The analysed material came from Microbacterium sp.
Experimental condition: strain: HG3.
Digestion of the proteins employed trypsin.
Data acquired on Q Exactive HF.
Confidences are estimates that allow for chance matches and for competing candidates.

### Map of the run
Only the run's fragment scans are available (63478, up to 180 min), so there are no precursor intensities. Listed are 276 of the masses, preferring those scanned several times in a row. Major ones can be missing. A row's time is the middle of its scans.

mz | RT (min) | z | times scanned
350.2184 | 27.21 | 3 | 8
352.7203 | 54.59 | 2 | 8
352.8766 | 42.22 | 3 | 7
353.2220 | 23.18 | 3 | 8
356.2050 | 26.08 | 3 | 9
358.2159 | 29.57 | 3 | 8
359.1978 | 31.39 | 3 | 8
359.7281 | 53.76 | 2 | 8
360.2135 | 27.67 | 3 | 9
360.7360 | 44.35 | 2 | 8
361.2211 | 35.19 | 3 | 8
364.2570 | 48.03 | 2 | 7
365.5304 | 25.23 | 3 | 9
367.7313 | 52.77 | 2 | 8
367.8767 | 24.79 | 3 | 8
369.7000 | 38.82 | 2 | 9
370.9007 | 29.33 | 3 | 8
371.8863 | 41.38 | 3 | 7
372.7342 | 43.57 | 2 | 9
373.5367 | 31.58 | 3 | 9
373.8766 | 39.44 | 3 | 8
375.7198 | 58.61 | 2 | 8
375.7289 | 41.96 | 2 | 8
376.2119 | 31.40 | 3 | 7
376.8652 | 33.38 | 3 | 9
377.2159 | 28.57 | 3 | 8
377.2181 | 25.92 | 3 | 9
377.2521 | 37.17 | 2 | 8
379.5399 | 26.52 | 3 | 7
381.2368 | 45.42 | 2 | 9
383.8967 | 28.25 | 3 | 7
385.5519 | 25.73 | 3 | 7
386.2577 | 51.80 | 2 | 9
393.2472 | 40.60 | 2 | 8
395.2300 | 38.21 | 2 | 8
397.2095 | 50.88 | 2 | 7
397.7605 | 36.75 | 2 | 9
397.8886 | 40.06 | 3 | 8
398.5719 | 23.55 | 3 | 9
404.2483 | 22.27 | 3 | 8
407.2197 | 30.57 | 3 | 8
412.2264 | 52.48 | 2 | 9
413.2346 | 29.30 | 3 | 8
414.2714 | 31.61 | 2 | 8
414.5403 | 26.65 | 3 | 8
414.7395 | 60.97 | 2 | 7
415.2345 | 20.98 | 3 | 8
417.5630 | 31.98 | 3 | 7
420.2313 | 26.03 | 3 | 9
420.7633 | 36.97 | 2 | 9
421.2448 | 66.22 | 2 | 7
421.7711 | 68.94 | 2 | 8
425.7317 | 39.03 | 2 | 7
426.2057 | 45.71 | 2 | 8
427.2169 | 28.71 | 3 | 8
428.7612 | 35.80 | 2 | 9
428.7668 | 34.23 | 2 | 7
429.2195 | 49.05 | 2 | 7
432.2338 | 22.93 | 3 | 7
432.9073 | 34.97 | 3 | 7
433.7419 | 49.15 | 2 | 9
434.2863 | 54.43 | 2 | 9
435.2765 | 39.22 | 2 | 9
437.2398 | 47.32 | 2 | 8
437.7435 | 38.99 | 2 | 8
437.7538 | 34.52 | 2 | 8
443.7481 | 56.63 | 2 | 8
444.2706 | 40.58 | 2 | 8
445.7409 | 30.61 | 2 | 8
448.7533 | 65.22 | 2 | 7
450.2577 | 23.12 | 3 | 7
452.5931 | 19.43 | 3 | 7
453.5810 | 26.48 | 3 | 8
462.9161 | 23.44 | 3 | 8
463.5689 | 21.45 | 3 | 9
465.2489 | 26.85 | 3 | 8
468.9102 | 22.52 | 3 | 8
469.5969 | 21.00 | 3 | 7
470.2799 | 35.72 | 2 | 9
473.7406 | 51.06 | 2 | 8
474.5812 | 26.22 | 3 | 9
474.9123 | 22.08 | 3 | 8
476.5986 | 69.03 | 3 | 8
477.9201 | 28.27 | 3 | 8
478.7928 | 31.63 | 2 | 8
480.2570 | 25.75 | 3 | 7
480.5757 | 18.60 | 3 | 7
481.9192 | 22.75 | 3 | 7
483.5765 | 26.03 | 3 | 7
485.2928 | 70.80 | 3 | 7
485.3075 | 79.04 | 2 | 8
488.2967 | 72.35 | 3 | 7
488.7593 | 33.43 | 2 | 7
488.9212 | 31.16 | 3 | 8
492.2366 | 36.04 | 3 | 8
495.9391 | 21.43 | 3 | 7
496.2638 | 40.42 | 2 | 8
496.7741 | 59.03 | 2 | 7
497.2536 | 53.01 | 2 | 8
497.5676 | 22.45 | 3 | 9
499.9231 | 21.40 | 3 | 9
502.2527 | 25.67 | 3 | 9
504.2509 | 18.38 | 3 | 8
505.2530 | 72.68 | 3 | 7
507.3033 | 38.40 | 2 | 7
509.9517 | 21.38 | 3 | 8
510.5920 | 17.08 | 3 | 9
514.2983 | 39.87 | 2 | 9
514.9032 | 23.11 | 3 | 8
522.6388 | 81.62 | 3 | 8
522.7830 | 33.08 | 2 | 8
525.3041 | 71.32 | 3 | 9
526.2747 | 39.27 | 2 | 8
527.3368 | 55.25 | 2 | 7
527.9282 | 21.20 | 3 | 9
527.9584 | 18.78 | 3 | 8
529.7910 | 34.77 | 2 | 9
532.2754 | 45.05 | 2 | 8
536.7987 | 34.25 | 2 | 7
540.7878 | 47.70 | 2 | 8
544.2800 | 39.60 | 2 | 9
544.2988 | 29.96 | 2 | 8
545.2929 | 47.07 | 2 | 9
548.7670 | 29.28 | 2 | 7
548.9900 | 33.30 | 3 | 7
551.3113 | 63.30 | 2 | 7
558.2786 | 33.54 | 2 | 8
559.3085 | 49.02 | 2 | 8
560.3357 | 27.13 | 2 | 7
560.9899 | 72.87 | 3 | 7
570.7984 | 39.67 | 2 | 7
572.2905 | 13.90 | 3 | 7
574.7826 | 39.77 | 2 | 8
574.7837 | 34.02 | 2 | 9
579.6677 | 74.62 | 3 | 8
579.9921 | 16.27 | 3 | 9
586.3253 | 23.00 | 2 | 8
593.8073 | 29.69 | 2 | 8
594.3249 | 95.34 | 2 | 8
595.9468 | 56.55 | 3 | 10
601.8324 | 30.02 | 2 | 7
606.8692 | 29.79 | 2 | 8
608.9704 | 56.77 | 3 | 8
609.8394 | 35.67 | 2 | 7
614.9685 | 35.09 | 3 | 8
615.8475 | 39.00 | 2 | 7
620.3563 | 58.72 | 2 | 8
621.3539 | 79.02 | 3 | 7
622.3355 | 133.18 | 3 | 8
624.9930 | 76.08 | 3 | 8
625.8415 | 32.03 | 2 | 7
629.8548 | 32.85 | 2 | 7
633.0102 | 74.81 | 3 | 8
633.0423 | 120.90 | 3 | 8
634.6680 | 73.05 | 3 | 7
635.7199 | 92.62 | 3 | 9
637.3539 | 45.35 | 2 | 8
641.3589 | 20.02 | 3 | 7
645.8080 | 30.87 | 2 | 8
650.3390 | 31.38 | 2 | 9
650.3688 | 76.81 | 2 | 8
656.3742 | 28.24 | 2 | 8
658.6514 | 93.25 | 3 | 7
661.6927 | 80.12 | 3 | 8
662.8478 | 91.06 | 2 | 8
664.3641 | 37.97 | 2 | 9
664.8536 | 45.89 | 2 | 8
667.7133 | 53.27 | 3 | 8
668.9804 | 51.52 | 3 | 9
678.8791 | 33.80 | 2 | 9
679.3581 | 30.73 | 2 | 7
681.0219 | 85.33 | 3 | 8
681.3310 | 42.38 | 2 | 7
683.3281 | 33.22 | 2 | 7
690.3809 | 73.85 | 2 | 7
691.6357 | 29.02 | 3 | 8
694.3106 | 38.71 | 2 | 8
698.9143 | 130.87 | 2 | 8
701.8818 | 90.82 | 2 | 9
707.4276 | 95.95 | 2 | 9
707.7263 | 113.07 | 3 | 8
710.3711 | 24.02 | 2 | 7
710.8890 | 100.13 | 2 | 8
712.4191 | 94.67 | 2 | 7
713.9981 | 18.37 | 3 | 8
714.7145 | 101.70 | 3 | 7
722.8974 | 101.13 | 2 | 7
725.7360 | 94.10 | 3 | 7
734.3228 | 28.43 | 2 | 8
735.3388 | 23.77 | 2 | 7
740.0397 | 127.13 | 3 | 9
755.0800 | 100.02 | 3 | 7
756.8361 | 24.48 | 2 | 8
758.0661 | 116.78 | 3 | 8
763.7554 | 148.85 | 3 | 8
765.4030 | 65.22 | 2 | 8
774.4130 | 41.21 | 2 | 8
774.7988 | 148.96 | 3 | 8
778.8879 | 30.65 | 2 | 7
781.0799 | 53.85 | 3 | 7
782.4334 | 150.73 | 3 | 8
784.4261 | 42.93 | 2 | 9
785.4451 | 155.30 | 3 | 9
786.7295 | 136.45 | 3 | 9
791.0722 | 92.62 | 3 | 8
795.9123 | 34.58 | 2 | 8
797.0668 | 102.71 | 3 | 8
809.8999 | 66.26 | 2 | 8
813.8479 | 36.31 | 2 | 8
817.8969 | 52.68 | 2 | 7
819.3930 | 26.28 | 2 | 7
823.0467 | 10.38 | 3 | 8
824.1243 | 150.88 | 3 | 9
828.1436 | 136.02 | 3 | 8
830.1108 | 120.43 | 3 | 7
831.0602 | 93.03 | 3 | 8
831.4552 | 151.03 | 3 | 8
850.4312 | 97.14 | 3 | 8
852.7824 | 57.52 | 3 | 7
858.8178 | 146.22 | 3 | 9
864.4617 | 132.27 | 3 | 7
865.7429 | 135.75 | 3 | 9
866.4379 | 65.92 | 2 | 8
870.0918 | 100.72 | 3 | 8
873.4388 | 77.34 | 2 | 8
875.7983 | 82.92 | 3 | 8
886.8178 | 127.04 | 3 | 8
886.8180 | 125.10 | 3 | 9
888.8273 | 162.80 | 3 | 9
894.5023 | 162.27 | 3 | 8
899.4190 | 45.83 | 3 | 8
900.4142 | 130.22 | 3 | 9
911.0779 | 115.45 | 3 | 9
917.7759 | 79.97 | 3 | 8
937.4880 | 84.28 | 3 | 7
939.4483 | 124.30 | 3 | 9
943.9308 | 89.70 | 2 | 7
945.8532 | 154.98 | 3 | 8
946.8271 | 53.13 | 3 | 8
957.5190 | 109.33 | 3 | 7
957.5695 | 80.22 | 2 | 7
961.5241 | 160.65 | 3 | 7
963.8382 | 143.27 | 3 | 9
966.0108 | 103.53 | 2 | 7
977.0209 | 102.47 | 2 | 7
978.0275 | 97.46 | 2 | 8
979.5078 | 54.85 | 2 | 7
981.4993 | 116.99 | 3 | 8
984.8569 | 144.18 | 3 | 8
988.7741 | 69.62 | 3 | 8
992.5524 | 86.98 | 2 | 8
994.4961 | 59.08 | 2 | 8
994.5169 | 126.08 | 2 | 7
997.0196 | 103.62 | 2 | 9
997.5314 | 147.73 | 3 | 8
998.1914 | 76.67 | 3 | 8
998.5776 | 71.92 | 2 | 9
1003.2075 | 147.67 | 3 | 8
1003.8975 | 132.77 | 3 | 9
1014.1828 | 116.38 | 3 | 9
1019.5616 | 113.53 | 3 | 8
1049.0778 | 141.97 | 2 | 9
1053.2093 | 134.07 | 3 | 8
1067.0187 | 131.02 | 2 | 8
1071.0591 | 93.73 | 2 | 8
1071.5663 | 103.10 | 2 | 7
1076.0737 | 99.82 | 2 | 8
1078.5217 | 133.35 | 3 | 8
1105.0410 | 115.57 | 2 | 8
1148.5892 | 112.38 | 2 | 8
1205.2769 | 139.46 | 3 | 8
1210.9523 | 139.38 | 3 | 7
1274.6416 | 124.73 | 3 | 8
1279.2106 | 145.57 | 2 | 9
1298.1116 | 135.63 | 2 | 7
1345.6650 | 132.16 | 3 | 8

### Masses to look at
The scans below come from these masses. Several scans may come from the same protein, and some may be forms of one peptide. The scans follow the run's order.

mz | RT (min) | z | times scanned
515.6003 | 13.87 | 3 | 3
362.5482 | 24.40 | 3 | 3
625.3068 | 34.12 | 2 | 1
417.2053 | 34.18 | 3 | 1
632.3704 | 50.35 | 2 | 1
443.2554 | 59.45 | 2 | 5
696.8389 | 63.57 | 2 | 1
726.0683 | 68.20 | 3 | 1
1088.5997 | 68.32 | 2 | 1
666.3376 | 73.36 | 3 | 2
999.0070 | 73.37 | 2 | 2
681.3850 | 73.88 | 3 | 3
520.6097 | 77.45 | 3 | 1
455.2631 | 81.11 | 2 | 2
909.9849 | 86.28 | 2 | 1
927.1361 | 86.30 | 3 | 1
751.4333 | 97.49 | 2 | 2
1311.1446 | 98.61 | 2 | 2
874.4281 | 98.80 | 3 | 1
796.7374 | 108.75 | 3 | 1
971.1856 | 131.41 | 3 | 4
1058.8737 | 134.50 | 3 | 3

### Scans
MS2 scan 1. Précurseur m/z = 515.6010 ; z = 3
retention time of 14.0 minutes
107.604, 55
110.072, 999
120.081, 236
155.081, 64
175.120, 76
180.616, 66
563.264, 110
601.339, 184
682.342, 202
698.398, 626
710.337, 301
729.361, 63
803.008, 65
Match: [Gln->pyro-Glu]-QRGTHFHPGVNVGR 90%
From: 50S ribosomal protein L27 (rpmA, A0ACD4B9R4, Microbacterium maritypicum)
Marked peaks:
m/z 110.072: Imm-H
m/z 120.081: Imm-F
m/z 155.081: internal PG
m/z 175.120: y1
m/z 563.264: b5
m/z 601.339: y6
m/z 682.342: a6
m/z 698.398: y7
m/z 710.337: b6

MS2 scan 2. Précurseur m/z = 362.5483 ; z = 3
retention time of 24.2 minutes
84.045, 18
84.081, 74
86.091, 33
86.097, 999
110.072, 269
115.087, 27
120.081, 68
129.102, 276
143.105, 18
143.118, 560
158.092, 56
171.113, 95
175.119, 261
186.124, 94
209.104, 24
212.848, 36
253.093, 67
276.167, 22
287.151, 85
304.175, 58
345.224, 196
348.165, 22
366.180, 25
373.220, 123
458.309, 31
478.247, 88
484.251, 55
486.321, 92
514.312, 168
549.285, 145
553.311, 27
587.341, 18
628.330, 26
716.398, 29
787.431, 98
Match: LGKAEELGLR 99%
Marked peaks:
m/z 84.045: Imm-E-H2O
m/z 84.081: Imm-K-NH3
m/z 86.097: Imm-L/I
m/z 143.118: a2
m/z 158.092: y1-NH3
m/z 171.113: b2
m/z 175.119: y1
m/z 186.124: internal GK
m/z 345.224: y3
m/z 458.309: y4
m/z 628.330: b6
m/z 716.398: y6
m/z 787.431: y7

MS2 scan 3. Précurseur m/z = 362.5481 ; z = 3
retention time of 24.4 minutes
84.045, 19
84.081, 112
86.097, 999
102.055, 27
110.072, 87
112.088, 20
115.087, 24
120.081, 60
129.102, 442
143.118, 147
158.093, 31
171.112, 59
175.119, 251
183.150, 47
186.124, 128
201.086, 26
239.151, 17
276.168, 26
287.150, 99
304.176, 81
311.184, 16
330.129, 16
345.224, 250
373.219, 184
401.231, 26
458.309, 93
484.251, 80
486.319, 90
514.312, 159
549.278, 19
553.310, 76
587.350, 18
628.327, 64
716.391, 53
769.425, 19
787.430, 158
The same precursor as scan 2 and at about the same time. The peaks in common include scan 2's b2, b6, y1, y3, y4, y6 and y7.
Match: LGKAEELGLR 99%
Marked peaks:
m/z 84.045: Imm-E-H2O
m/z 84.081: Imm-K-NH3
m/z 86.097: Imm-L/I
m/z 102.055: Imm-E
m/z 112.088: Imm-R-NH3
m/z 143.118: a2
m/z 158.093: y1-NH3
m/z 171.112: b2
m/z 175.119: y1
m/z 186.124: internal GK
m/z 201.086: internal AE
m/z 330.129: internal AEE
m/z 345.224: y3
m/z 458.309: y4
m/z 587.350: y5
m/z 628.327: b6
m/z 716.391: y6
m/z 769.425: y7-H2O
m/z 787.430: y7

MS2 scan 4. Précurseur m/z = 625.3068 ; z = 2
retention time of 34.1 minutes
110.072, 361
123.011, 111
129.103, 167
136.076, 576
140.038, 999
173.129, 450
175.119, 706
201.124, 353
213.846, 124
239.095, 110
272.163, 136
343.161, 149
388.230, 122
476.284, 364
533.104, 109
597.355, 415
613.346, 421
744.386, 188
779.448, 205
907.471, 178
Match: LNDYMHLSTR 99%
Marked peaks:
m/z 110.072: Imm-H
m/z 136.076: Imm-Y
m/z 173.129: internal LS-CO
m/z 175.119: y1
m/z 201.124: internal LS
m/z 343.161: b3
m/z 476.284: y4
m/z 613.346: y5
m/z 744.386: y6

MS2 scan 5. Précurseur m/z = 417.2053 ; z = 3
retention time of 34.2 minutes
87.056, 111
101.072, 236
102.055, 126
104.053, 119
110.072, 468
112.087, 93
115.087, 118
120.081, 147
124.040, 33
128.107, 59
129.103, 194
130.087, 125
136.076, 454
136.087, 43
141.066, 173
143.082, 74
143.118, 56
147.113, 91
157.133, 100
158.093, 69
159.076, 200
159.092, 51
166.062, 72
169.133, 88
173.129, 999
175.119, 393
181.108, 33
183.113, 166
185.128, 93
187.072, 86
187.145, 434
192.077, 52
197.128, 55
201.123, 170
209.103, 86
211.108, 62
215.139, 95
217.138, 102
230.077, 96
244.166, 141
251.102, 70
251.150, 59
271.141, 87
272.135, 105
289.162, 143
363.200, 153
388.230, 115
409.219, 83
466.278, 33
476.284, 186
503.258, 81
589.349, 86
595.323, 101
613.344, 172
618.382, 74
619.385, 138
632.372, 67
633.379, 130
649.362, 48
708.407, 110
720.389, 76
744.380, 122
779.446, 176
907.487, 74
The same neutral mass as scan 4, at another charge and at about the same time. Recurring here: scan 4's y1, y4, y5 and y6.
Match: LNDYMHLSTR 99%
Marked peaks:
m/z 87.056: Imm-N
m/z 104.053: Imm-M
m/z 110.072: Imm-H
m/z 112.087: Imm-R-NH3
m/z 136.076: Imm-Y
m/z 158.093: y1-NH3
m/z 175.119: y1
m/z 211.108: b2-NH3
m/z 363.200: y3
m/z 476.284: y4
m/z 613.344: y5
m/z 744.380: y6
Probably co-isolated: SLAAQAIEKYR (3+), giving b2 201.123, y3 466.278, y4 595.323, y5 708.407, y6 779.446

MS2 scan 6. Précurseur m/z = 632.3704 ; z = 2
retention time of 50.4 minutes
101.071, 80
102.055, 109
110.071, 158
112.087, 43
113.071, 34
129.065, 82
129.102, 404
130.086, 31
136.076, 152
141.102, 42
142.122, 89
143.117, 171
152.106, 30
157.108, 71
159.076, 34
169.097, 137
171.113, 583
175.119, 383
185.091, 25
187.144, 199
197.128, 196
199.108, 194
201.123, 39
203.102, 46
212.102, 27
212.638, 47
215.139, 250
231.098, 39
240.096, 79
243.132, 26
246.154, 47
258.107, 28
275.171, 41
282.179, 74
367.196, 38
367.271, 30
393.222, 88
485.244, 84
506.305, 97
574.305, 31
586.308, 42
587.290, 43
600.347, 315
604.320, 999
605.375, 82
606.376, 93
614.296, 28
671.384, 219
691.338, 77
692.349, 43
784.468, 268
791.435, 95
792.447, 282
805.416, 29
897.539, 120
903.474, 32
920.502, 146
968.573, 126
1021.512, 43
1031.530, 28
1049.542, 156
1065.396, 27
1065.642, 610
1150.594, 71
Match: TPPALLAPGATVR 90%
Marked peaks:
m/z 112.087: Imm-R-NH3
m/z 157.108: y1-H2O
m/z 171.113: a2
m/z 175.119: y1
m/z 199.108: b2
m/z 282.179: internal PAL
m/z 367.196: b4
m/z 600.347: y6
m/z 671.384: y7
m/z 784.468: y8
m/z 1065.642: y11

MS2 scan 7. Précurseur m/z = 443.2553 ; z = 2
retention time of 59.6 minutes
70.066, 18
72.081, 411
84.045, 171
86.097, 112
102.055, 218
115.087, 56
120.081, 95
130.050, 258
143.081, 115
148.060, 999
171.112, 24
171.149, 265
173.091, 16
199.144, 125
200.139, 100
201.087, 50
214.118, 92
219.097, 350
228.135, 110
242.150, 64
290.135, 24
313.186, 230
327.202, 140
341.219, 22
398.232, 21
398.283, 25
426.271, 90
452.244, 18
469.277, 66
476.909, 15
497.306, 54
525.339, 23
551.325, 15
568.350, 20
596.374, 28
Match: VVNIVAAAE 99%
From: 50S ribosomal protein L27 (rpmA, A0ACD4B9R4, Microbacterium maritypicum)
Marked peaks:
m/z 72.081: Imm-V
m/z 84.045: Imm-E-H2O
m/z 86.097: Imm-L/I
m/z 102.055: Imm-E
m/z 115.087: internal AA-CO
m/z 130.050: y1-H2O
m/z 143.081: internal AA
m/z 148.060: y1
m/z 171.112: internal VA
m/z 171.149: a2
m/z 199.144: b2
m/z 200.139: internal NI-CO
m/z 201.087: y2-H2O
m/z 214.118: internal VN
m/z 219.097: y2
m/z 228.135: internal NI
m/z 242.150: internal VAA
m/z 290.135: y3
m/z 313.186: b3
m/z 327.202: internal VNI
m/z 426.271: b4
m/z 525.339: b5
m/z 596.374: b6

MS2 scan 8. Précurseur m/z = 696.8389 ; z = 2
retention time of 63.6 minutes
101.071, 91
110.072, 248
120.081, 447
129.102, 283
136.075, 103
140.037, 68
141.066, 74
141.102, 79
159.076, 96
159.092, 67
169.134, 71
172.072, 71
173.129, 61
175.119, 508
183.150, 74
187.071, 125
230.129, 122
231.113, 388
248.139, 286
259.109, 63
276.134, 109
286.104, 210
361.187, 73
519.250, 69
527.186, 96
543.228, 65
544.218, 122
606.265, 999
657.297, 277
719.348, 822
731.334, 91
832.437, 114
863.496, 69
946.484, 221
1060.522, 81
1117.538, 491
Match: QFGNNLLGGMGER 99%
Marked peaks:
m/z 101.071: a1
m/z 120.081: Imm-F
m/z 159.076: internal GE-CO
m/z 172.072: internal GN
m/z 175.119: y1
m/z 187.071: internal GE
m/z 248.139: a2
m/z 259.109: b2-NH3
m/z 276.134: b2
m/z 361.187: y3
m/z 543.228: b5-H2O
m/z 544.218: b5-NH3
m/z 606.265: y6
m/z 657.297: b6-NH3
m/z 719.348: y7
m/z 832.437: y8
m/z 946.484: y9
m/z 1060.522: y10
m/z 1117.538: y11

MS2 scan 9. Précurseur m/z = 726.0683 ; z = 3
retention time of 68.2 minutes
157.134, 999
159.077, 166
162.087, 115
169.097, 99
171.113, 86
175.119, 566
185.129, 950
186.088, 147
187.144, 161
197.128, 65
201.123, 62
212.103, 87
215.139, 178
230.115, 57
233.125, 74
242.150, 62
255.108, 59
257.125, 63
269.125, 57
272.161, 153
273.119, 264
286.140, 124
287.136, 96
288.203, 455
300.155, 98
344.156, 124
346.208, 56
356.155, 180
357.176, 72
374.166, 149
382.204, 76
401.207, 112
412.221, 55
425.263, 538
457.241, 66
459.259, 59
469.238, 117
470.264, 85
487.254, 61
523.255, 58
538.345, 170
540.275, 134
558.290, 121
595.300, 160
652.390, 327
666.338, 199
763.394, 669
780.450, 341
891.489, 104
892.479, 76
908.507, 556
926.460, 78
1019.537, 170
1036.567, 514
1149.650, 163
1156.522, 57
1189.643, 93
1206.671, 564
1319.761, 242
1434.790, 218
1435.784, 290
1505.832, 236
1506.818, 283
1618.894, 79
Match: IASGQTLADLGLQQQNLHLR 99%
Marked peaks:
m/z 157.134: a2
m/z 159.077: internal AS
m/z 171.113: internal LG
m/z 175.119: y1
m/z 185.129: b2
m/z 186.088: internal GQ
m/z 187.144: internal TL-CO
m/z 197.128: internal TL-H2O
m/z 212.103: internal QT-H2O
m/z 215.139: internal TL
m/z 230.115: internal QT
m/z 242.150: internal LQ
m/z 255.108: internal SGQ-H2O
m/z 257.125: internal QQ
m/z 269.125: internal GQT-H2O
m/z 272.161: b3
m/z 273.119: internal SGQ
m/z 286.140: internal DLG
m/z 287.136: internal GQT
m/z 288.203: y2
m/z 300.155: internal LAD
m/z 344.156: internal ASGQ
m/z 357.176: internal ADLG
m/z 374.166: internal SGQT
m/z 401.207: internal TLAD
m/z 425.263: y3
m/z 457.241: b5
m/z 538.345: y4
m/z 540.275: b6-H2O
m/z 558.290: b6
m/z 652.390: y5
m/z 780.450: y6
m/z 908.507: y7
m/z 1019.537: y8-NH3
m/z 1036.567: y8
m/z 1149.650: y9
m/z 1189.643: y10-NH3
m/z 1206.671: y10
m/z 1319.761: y11
m/z 1434.790: y12
m/z 1435.784: y12 M+1
m/z 1505.832: y13
m/z 1618.894: y14

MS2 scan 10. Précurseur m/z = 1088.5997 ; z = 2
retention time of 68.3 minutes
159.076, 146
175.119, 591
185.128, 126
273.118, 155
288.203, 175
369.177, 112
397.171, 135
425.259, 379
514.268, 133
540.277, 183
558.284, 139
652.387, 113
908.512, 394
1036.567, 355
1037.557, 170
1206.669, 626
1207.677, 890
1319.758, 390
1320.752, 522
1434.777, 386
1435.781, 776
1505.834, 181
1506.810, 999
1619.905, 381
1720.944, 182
The same neutral mass as scan 9, at another charge and at about the same time. Shared peaks include that scan's y3, y5, y7, y8, y10, y11, y12 and y13.
Match: IASGQTLADLGLQQQNLHLR 99%
Marked peaks:
m/z 159.076: internal AS
m/z 175.119: y1
m/z 185.128: b2
m/z 273.118: internal SGQ
m/z 288.203: y2
m/z 425.259: y3
m/z 540.277: b6-H2O
m/z 558.284: b6
m/z 652.387: y5
m/z 908.512: y7
m/z 1036.567: y8
m/z 1206.669: y10
m/z 1207.677: y10 M+1
m/z 1319.758: y11
m/z 1320.752: y11 M+1
m/z 1434.777: y12
m/z 1505.834: y13
m/z 1506.810: b15-H2O

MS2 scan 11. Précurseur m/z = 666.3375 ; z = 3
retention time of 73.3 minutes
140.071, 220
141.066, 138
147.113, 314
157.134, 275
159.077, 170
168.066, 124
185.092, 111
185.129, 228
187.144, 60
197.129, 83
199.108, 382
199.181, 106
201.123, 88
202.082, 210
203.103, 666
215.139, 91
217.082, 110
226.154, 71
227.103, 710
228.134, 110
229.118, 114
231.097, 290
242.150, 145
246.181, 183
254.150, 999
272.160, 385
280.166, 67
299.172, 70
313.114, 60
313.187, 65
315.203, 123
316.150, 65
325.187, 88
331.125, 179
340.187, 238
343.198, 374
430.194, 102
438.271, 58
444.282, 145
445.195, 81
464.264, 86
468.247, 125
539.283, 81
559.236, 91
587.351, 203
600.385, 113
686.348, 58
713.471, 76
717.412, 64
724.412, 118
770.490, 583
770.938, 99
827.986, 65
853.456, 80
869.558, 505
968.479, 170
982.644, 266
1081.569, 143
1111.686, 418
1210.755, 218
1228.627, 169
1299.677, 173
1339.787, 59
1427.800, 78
Match: TEPELQAFLDEHGGAGVVK 99%
Marked peaks:
m/z 147.113: y1
m/z 203.103: a2
m/z 228.134: internal AGV
m/z 231.097: b2
m/z 246.181: y2
m/z 313.187: internal LQA
m/z 340.187: internal PEL
m/z 468.247: internal PELQ
m/z 539.283: internal PELQA
m/z 587.351: y7
m/z 686.348: internal PELQAF
m/z 724.412: y8
m/z 853.456: y9
m/z 968.479: y10
m/z 1081.569: y11
m/z 1228.627: y12
m/z 1299.677: y13
Probably co-isolated: GTLAINSEVEIVGLRPTVK (3+), giving b2 159.077, b3 272.160, b4 343.198, y4 444.282, y5 600.385, y6 713.471, y7 770.490, y8 869.558, y9 982.644, y10 1111.686, y11 1210.755, y12 1339.787

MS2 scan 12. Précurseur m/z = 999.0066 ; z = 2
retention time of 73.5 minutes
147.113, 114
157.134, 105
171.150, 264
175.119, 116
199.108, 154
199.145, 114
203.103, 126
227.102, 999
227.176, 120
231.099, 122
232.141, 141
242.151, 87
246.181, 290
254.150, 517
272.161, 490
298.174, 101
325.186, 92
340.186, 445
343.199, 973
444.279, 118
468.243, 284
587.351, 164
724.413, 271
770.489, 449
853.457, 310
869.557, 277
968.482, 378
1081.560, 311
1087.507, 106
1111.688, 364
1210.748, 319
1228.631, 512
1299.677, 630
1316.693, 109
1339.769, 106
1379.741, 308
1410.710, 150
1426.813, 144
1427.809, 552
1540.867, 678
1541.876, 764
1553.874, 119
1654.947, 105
The same neutral mass as scan 11, at another charge and at about the same time. Shared peaks include scan 11's y2, y7, y8, y9, y10, y11, y12 and y13.
Match: TEPELQAFLDEHGGAGVVK 99%
Marked peaks:
m/z 147.113: y1
m/z 203.103: a2
m/z 231.099: b2
m/z 246.181: y2
m/z 340.186: internal PEL
m/z 468.243: internal PELQ
m/z 587.351: y7
m/z 724.413: y8
m/z 853.457: y9
m/z 968.482: y10
m/z 1081.560: y11
m/z 1228.631: y12
m/z 1299.677: y13
m/z 1410.710: y14-NH3
Probably co-isolated: GTLAINSEVEIVGLRPTVK (2+), giving b3 272.161, b4 343.199, y4 444.279, y7 770.489, y8 869.557, y10 1111.688, y11 1210.748, y14 1540.867

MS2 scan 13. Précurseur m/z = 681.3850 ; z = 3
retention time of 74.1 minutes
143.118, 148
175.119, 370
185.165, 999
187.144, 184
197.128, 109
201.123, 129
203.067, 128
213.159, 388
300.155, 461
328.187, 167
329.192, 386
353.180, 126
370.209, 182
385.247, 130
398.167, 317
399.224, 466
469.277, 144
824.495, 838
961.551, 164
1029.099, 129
Match: VIDALVAQAEAHPTAILPGR 90%
Marked peaks:
m/z 175.119: y1
m/z 185.165: a2
m/z 213.159: b2
m/z 300.155: internal IDA
m/z 328.187: b3
m/z 329.192: y3
m/z 370.209: internal VAQA
m/z 399.224: b4
m/z 824.495: y8
m/z 961.551: y9

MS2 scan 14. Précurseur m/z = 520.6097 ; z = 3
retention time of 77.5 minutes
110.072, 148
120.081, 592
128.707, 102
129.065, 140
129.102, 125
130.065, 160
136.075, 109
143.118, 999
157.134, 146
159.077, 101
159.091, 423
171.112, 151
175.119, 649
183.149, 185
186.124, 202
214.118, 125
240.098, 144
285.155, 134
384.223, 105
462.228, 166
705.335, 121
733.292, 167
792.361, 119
Match: GINVLVATSGWSAER 80% or GLNVLVATSGWSAER 15%
Marked peaks (top candidate):
m/z 143.118: a2
m/z 159.077: internal SA
m/z 159.091: Imm-W
m/z 171.112: b2
m/z 175.119: y1
m/z 186.124: internal NV-CO
m/z 214.118: internal NV
m/z 285.155: b3
m/z 384.223: b4
m/z 462.228: y4
m/z 705.335: y6
m/z 792.361: y7

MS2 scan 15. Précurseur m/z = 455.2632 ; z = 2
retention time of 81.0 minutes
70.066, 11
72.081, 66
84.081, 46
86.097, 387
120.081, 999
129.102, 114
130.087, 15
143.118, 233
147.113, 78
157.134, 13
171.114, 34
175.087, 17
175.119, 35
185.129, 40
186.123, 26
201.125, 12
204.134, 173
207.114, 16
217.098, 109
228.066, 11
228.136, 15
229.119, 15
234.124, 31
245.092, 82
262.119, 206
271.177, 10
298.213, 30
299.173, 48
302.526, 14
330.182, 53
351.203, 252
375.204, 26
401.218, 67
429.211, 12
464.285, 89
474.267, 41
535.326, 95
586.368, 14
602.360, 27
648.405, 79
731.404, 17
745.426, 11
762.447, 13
Match: FNLAIFGK 99%
Marked peaks:
m/z 84.081: Imm-K-NH3
m/z 86.097: Imm-L/I
m/z 120.081: Imm-F
m/z 129.102: y1-H2O
m/z 130.087: y1-NH3
m/z 147.113: y1
m/z 157.134: internal LA-CO
m/z 185.129: internal LA
m/z 186.123: y2-H2O
m/z 204.134: y2
m/z 228.136: internal NL
m/z 234.124: a2
m/z 245.092: b2-NH3
m/z 262.119: b2
m/z 298.213: internal LAI
m/z 299.173: internal NLA
m/z 351.203: y3
m/z 375.204: b3
m/z 429.211: b4-NH3
m/z 464.285: y4
m/z 535.326: y5
m/z 648.405: y6
m/z 745.426: y7-NH3
m/z 762.447: y7

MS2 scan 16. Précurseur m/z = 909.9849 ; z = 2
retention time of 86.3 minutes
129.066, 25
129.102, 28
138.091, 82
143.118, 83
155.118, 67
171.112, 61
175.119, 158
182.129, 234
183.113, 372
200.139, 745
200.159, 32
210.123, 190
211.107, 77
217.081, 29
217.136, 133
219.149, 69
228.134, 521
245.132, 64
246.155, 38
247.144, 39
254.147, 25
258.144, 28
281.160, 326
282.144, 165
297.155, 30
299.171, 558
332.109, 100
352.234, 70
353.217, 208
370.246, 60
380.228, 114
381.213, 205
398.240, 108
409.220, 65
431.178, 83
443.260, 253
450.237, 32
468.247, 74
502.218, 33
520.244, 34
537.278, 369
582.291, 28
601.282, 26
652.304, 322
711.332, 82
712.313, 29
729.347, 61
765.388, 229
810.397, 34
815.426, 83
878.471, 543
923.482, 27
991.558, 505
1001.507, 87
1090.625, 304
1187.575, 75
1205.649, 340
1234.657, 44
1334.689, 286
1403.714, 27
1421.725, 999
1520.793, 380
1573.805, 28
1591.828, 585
Match: QVAVSEDVILIDQYAR 99%
Marked peaks:
m/z 143.118: internal VA-CO
m/z 171.112: internal VA
m/z 175.119: y1
m/z 200.139: a2
m/z 210.123: b2-H2O
m/z 211.107: b2-NH3
m/z 217.081: internal SE
m/z 228.134: b2
m/z 246.155: y2
m/z 258.144: internal AVS
m/z 281.160: b3-H2O
m/z 282.144: b3-NH3
m/z 299.171: b3
m/z 332.109: internal SED
m/z 370.246: a4
m/z 380.228: b4-H2O
m/z 381.213: b4-NH3
m/z 398.240: b4
m/z 409.220: y3
m/z 431.178: internal VSED
m/z 468.247: b5-NH3
m/z 537.278: y4
m/z 652.304: y5
m/z 711.332: b7-H2O
m/z 712.313: b7-NH3
m/z 729.347: b7
m/z 765.388: y6
m/z 810.397: b8-H2O
m/z 878.471: y7
m/z 923.482: b9-H2O
m/z 991.558: y8
m/z 1090.625: y9
m/z 1205.649: y10
m/z 1334.689: y11
m/z 1403.714: y12-H2O
m/z 1421.725: y12
m/z 1520.793: y13
m/z 1573.805: b14
m/z 1591.828: y14

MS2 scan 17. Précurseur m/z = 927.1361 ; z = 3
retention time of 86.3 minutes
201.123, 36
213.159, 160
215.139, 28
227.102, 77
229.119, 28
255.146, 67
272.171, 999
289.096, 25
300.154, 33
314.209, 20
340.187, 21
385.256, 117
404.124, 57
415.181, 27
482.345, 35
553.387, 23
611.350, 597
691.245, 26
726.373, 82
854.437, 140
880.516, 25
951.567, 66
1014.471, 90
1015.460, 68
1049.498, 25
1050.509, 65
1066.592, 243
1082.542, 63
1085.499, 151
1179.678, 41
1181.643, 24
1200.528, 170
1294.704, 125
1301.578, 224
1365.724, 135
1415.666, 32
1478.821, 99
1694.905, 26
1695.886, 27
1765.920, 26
Match: LVLRAPTEADIDAITDAC[Carbamidomethyl]QDPEIPR 99%
Marked peaks:
m/z 201.123: internal DI-CO
m/z 213.159: b2
m/z 215.139: internal IT
m/z 227.102: internal PE
m/z 229.119: internal DI
m/z 255.146: y2-NH3
m/z 272.171: y2
m/z 289.096: internal C[Carbamidomethyl]Q
m/z 300.154: internal ADI
m/z 340.187: internal PEI
m/z 385.256: y3
m/z 404.124: internal C[Carbamidomethyl]QD
m/z 415.181: internal ADID
m/z 482.345: b4
m/z 553.387: b5
m/z 611.350: y5
m/z 726.373: y6
m/z 854.437: y7
m/z 880.516: b8
m/z 951.567: b9
m/z 1014.471: y8
m/z 1066.592: b10
m/z 1085.499: y9
m/z 1179.678: b11
m/z 1200.528: y10
m/z 1294.704: b12
m/z 1301.578: y11
m/z 1365.724: b13
m/z 1478.821: b14
m/z 1694.905: b16
m/z 1765.920: b17

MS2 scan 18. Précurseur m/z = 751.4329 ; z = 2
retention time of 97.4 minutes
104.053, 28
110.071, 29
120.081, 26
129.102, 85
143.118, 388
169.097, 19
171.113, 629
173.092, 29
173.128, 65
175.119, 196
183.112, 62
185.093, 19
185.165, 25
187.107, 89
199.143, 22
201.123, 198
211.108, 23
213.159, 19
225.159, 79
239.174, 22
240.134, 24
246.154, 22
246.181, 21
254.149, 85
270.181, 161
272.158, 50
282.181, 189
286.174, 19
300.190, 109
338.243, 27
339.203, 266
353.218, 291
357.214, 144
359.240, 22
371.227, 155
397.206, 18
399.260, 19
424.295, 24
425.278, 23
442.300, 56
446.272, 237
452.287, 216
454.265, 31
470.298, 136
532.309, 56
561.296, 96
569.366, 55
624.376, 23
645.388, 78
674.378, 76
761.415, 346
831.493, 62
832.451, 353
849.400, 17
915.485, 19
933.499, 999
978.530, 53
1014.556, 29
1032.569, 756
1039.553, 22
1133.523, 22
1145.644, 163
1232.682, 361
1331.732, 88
Match: AVVSLVTASLDSLAR 99%
Marked peaks:
m/z 143.118: a2
m/z 169.097: internal VS-H2O
m/z 171.113: b2
m/z 173.092: internal TA
m/z 173.128: internal SL-CO
m/z 175.119: y1
m/z 183.112: internal SL-H2O
m/z 185.165: internal LV-CO
m/z 187.107: internal VS
m/z 199.143: internal VV
m/z 201.123: internal SL
m/z 213.159: internal LV
m/z 246.154: y2
m/z 254.149: internal VTA-H2O
m/z 270.181: b3
m/z 272.158: internal VTA
m/z 282.181: internal VSL-H2O
m/z 286.174: internal VVS
m/z 300.190: internal VSL
m/z 339.203: b4-H2O
m/z 357.214: b4
m/z 359.240: y3
m/z 399.260: internal VVSL
m/z 442.300: a5
m/z 446.272: y4
m/z 452.287: b5-H2O
m/z 470.298: b5
m/z 561.296: y5
m/z 569.366: b6
m/z 674.378: y6
m/z 761.415: y7
m/z 832.451: y8
m/z 915.485: y9-H2O
m/z 933.499: y9
m/z 1014.556: y10-H2O
m/z 1032.569: y10
m/z 1145.644: y11
m/z 1232.682: y12

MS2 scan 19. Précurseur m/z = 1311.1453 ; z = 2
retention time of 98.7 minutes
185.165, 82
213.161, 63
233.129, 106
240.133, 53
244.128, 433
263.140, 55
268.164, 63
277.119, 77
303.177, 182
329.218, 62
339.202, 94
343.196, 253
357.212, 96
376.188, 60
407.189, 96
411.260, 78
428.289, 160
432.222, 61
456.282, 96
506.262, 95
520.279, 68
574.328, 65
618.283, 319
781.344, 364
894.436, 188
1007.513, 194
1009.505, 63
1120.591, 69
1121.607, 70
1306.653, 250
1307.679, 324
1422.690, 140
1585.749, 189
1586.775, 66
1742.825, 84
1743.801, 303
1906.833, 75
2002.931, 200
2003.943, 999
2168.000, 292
Match: VLSGVYPYGSYEGEILLYGEEQR 50% or VLSGVYPYGTYDGEILLYGEEQR 50%
Marked peaks (top candidate):
m/z 185.165: a2
m/z 213.161: b2
m/z 244.128: internal SGV
m/z 303.177: y2
m/z 329.218: a4
m/z 339.202: b4-H2O
m/z 357.212: b4
m/z 407.189: internal SGVY
m/z 428.289: a5
m/z 432.222: y3
m/z 456.282: b5
m/z 618.283: y5
m/z 781.344: y6
m/z 894.436: y7
m/z 1007.513: y8
m/z 1120.591: y9
m/z 1306.653: y11
m/z 1742.825: y15
m/z 2002.931: y17

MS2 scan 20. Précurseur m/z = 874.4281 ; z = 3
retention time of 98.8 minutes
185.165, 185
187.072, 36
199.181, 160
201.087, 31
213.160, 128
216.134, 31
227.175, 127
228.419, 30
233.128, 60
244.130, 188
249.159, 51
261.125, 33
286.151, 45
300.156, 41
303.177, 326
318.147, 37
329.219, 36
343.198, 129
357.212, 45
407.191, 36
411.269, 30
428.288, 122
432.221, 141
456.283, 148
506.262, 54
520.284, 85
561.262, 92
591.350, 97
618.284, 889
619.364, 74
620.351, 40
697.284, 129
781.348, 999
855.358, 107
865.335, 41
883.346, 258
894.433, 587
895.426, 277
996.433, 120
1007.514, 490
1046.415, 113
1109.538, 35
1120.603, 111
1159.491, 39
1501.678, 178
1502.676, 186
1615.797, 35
Match: VLSGVYPYGTYDGEILLYGEEQR 50% or VLSGVYPYGSYEGEILLYGEEQR 40%
From: Sugar ABC transporter ATP-binding protein (gguA, A0ACD4BAS7, Microbacterium maritypicum), if the peptide is right
Marked peaks (top candidate):
m/z 185.165: a2
m/z 187.072: internal GE
m/z 199.181: internal IL-CO
m/z 213.160: b2
m/z 227.175: internal IL
m/z 233.128: internal YP-CO
m/z 244.130: internal SGV
m/z 261.125: internal YP
m/z 286.151: y2-NH3
m/z 300.156: internal GEI
m/z 303.177: y2
m/z 318.147: internal PYG
m/z 329.219: a4
m/z 357.212: b4
m/z 407.191: internal SGVY
m/z 428.288: a5
m/z 432.221: y3
m/z 456.283: b5
m/z 561.262: y4
m/z 618.284: y5
m/z 697.284: internal PYGTYD
m/z 781.348: y6
m/z 894.433: y7
m/z 1007.514: y8
m/z 1120.603: y9
m/z 1501.678: b14
m/z 1502.676: b14 M+1

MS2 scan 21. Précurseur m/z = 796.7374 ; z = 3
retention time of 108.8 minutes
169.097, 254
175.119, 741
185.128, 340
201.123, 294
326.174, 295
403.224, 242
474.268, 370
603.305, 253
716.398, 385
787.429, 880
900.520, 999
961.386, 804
Match: RESGAEDSELETALLAIEAVER 90%
Marked peaks:
m/z 175.119: y1
m/z 185.128: internal AL
m/z 403.224: y3
m/z 474.268: y4
m/z 603.305: y5
m/z 716.398: y6
m/z 787.429: y7
m/z 900.520: y8
m/z 961.386: b9

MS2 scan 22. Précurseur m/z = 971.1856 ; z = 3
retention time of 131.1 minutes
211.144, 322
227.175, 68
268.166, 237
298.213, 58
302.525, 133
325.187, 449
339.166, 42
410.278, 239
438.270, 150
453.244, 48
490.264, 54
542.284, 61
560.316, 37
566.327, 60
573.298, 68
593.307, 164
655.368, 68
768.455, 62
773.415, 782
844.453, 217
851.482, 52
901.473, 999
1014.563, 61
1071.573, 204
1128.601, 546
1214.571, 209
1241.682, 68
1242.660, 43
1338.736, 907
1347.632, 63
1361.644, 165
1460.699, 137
Match: LLALDELTDDDFVIPIGGIGAPSVSVER 99%
Marked peaks:
m/z 211.144: internal IP
m/z 227.175: b2
m/z 268.166: internal PIG
m/z 298.213: b3
m/z 325.187: internal PIGG
m/z 438.270: internal PIGGI
m/z 490.264: y4
m/z 655.368: b6
m/z 768.455: b7
m/z 773.415: y7
m/z 844.453: y8
m/z 851.482: b8-H2O
m/z 901.473: y9
m/z 1014.563: y10
m/z 1071.573: y11
m/z 1128.601: y12
m/z 1214.571: b11
m/z 1241.682: y13
m/z 1338.736: y14
m/z 1361.644: b12
m/z 1460.699: b13

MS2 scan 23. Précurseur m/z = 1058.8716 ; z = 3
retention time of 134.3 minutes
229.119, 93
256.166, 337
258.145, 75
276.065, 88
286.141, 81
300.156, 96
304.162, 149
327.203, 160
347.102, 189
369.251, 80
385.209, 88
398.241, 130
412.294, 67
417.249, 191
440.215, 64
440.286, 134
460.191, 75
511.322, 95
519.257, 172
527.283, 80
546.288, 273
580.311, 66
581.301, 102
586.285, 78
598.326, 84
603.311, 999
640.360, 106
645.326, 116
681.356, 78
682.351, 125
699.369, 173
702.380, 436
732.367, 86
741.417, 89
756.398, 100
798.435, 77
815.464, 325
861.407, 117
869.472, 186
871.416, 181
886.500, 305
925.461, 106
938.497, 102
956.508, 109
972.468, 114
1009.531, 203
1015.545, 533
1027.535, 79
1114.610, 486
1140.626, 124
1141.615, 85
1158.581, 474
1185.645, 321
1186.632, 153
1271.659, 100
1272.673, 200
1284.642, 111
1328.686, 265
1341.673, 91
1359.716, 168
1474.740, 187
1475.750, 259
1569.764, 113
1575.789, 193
Match: LAALAAETGASAIAC[Carbamidomethyl]DLTDSSAVEALVGEIER 99%
Marked peaks:
m/z 229.119: internal DL
m/z 256.166: b3
m/z 258.145: internal SAV
m/z 276.065: internal C[Carbamidomethyl]D
m/z 286.141: internal VGE
m/z 300.156: internal AVE
m/z 304.162: y2
m/z 327.203: internal AALA
m/z 347.102: internal AC[Carbamidomethyl]D
m/z 369.251: b4
m/z 385.209: internal LAAE
m/z 412.294: a5
m/z 417.249: y3
m/z 440.286: b5
m/z 511.322: b6
m/z 546.288: y4
m/z 586.285: y5-NH3
m/z 603.311: y5
m/z 640.360: b7
m/z 702.380: y6
m/z 741.417: b8
m/z 798.435: b9
m/z 815.464: y7
m/z 869.472: b10
m/z 886.500: y8
m/z 938.497: b11-H2O
m/z 956.508: b11
m/z 1009.531: b12-H2O
m/z 1015.545: y9
m/z 1027.535: b12
m/z 1114.610: y10
m/z 1140.626: b13
m/z 1185.645: y11
m/z 1272.673: y12
m/z 1359.716: y13
m/z 1474.740: y14
m/z 1475.750: y14 M+1
m/z 1575.789: y15

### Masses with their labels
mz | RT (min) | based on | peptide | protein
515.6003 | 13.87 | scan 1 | [Gln->pyro-Glu]-QRGTHFHPGVNVGR | rpmA
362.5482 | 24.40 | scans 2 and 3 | LGKAEELGLR | -
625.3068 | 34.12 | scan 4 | LNDYMHLSTR | -
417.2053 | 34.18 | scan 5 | LNDYMHLSTR | -
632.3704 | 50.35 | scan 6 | TPPALLAPGATVR | -
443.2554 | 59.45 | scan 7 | VVNIVAAAE | rpmA
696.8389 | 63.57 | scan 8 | QFGNNLLGGMGER | -
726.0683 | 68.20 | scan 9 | IASGQTLADLGLQQQNLHLR | -
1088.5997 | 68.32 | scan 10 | IASGQTLADLGLQQQNLHLR | -
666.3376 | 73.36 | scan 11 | TEPELQAFLDEHGGAGVVK | -
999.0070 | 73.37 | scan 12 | TEPELQAFLDEHGGAGVVK | -
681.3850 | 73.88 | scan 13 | VIDALVAQAEAHPTAILPGR | -
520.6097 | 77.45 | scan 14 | GINVLVATSGWSAER (I or L uncertain) | -
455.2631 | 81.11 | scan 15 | FNLAIFGK | -
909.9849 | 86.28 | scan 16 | QVAVSEDVILIDQYAR | -
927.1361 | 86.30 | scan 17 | LVLRAPTEADIDAITDAC[Carbamidomethyl]QDPEIPR | -
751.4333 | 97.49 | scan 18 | AVVSLVTASLDSLAR | -
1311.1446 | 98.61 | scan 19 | VLSGVYPYGSYEGEILLYGEEQR (uncertain) | -
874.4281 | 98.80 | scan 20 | VLSGVYPYGTYDGEILLYGEEQR (only a guess) | gguA, if the peptide is right
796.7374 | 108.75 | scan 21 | RESGAEDSELETALLAIEAVER | -
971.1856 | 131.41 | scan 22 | LLALDELTDDDFVIPIGGIGAPSVSVER | -
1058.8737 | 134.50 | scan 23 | LAALAAETGASAIAC[Carbamidomethyl]DLTDSSAVEALVGEIER | -

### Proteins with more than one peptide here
- Scans 1 and 7: 2 peptides of 50S ribosomal protein L27 (rpmA, A0ACD4B9R4, Microbacterium maritypicum). These scans cover residues 40-53 and 77-85 of its 85 residues.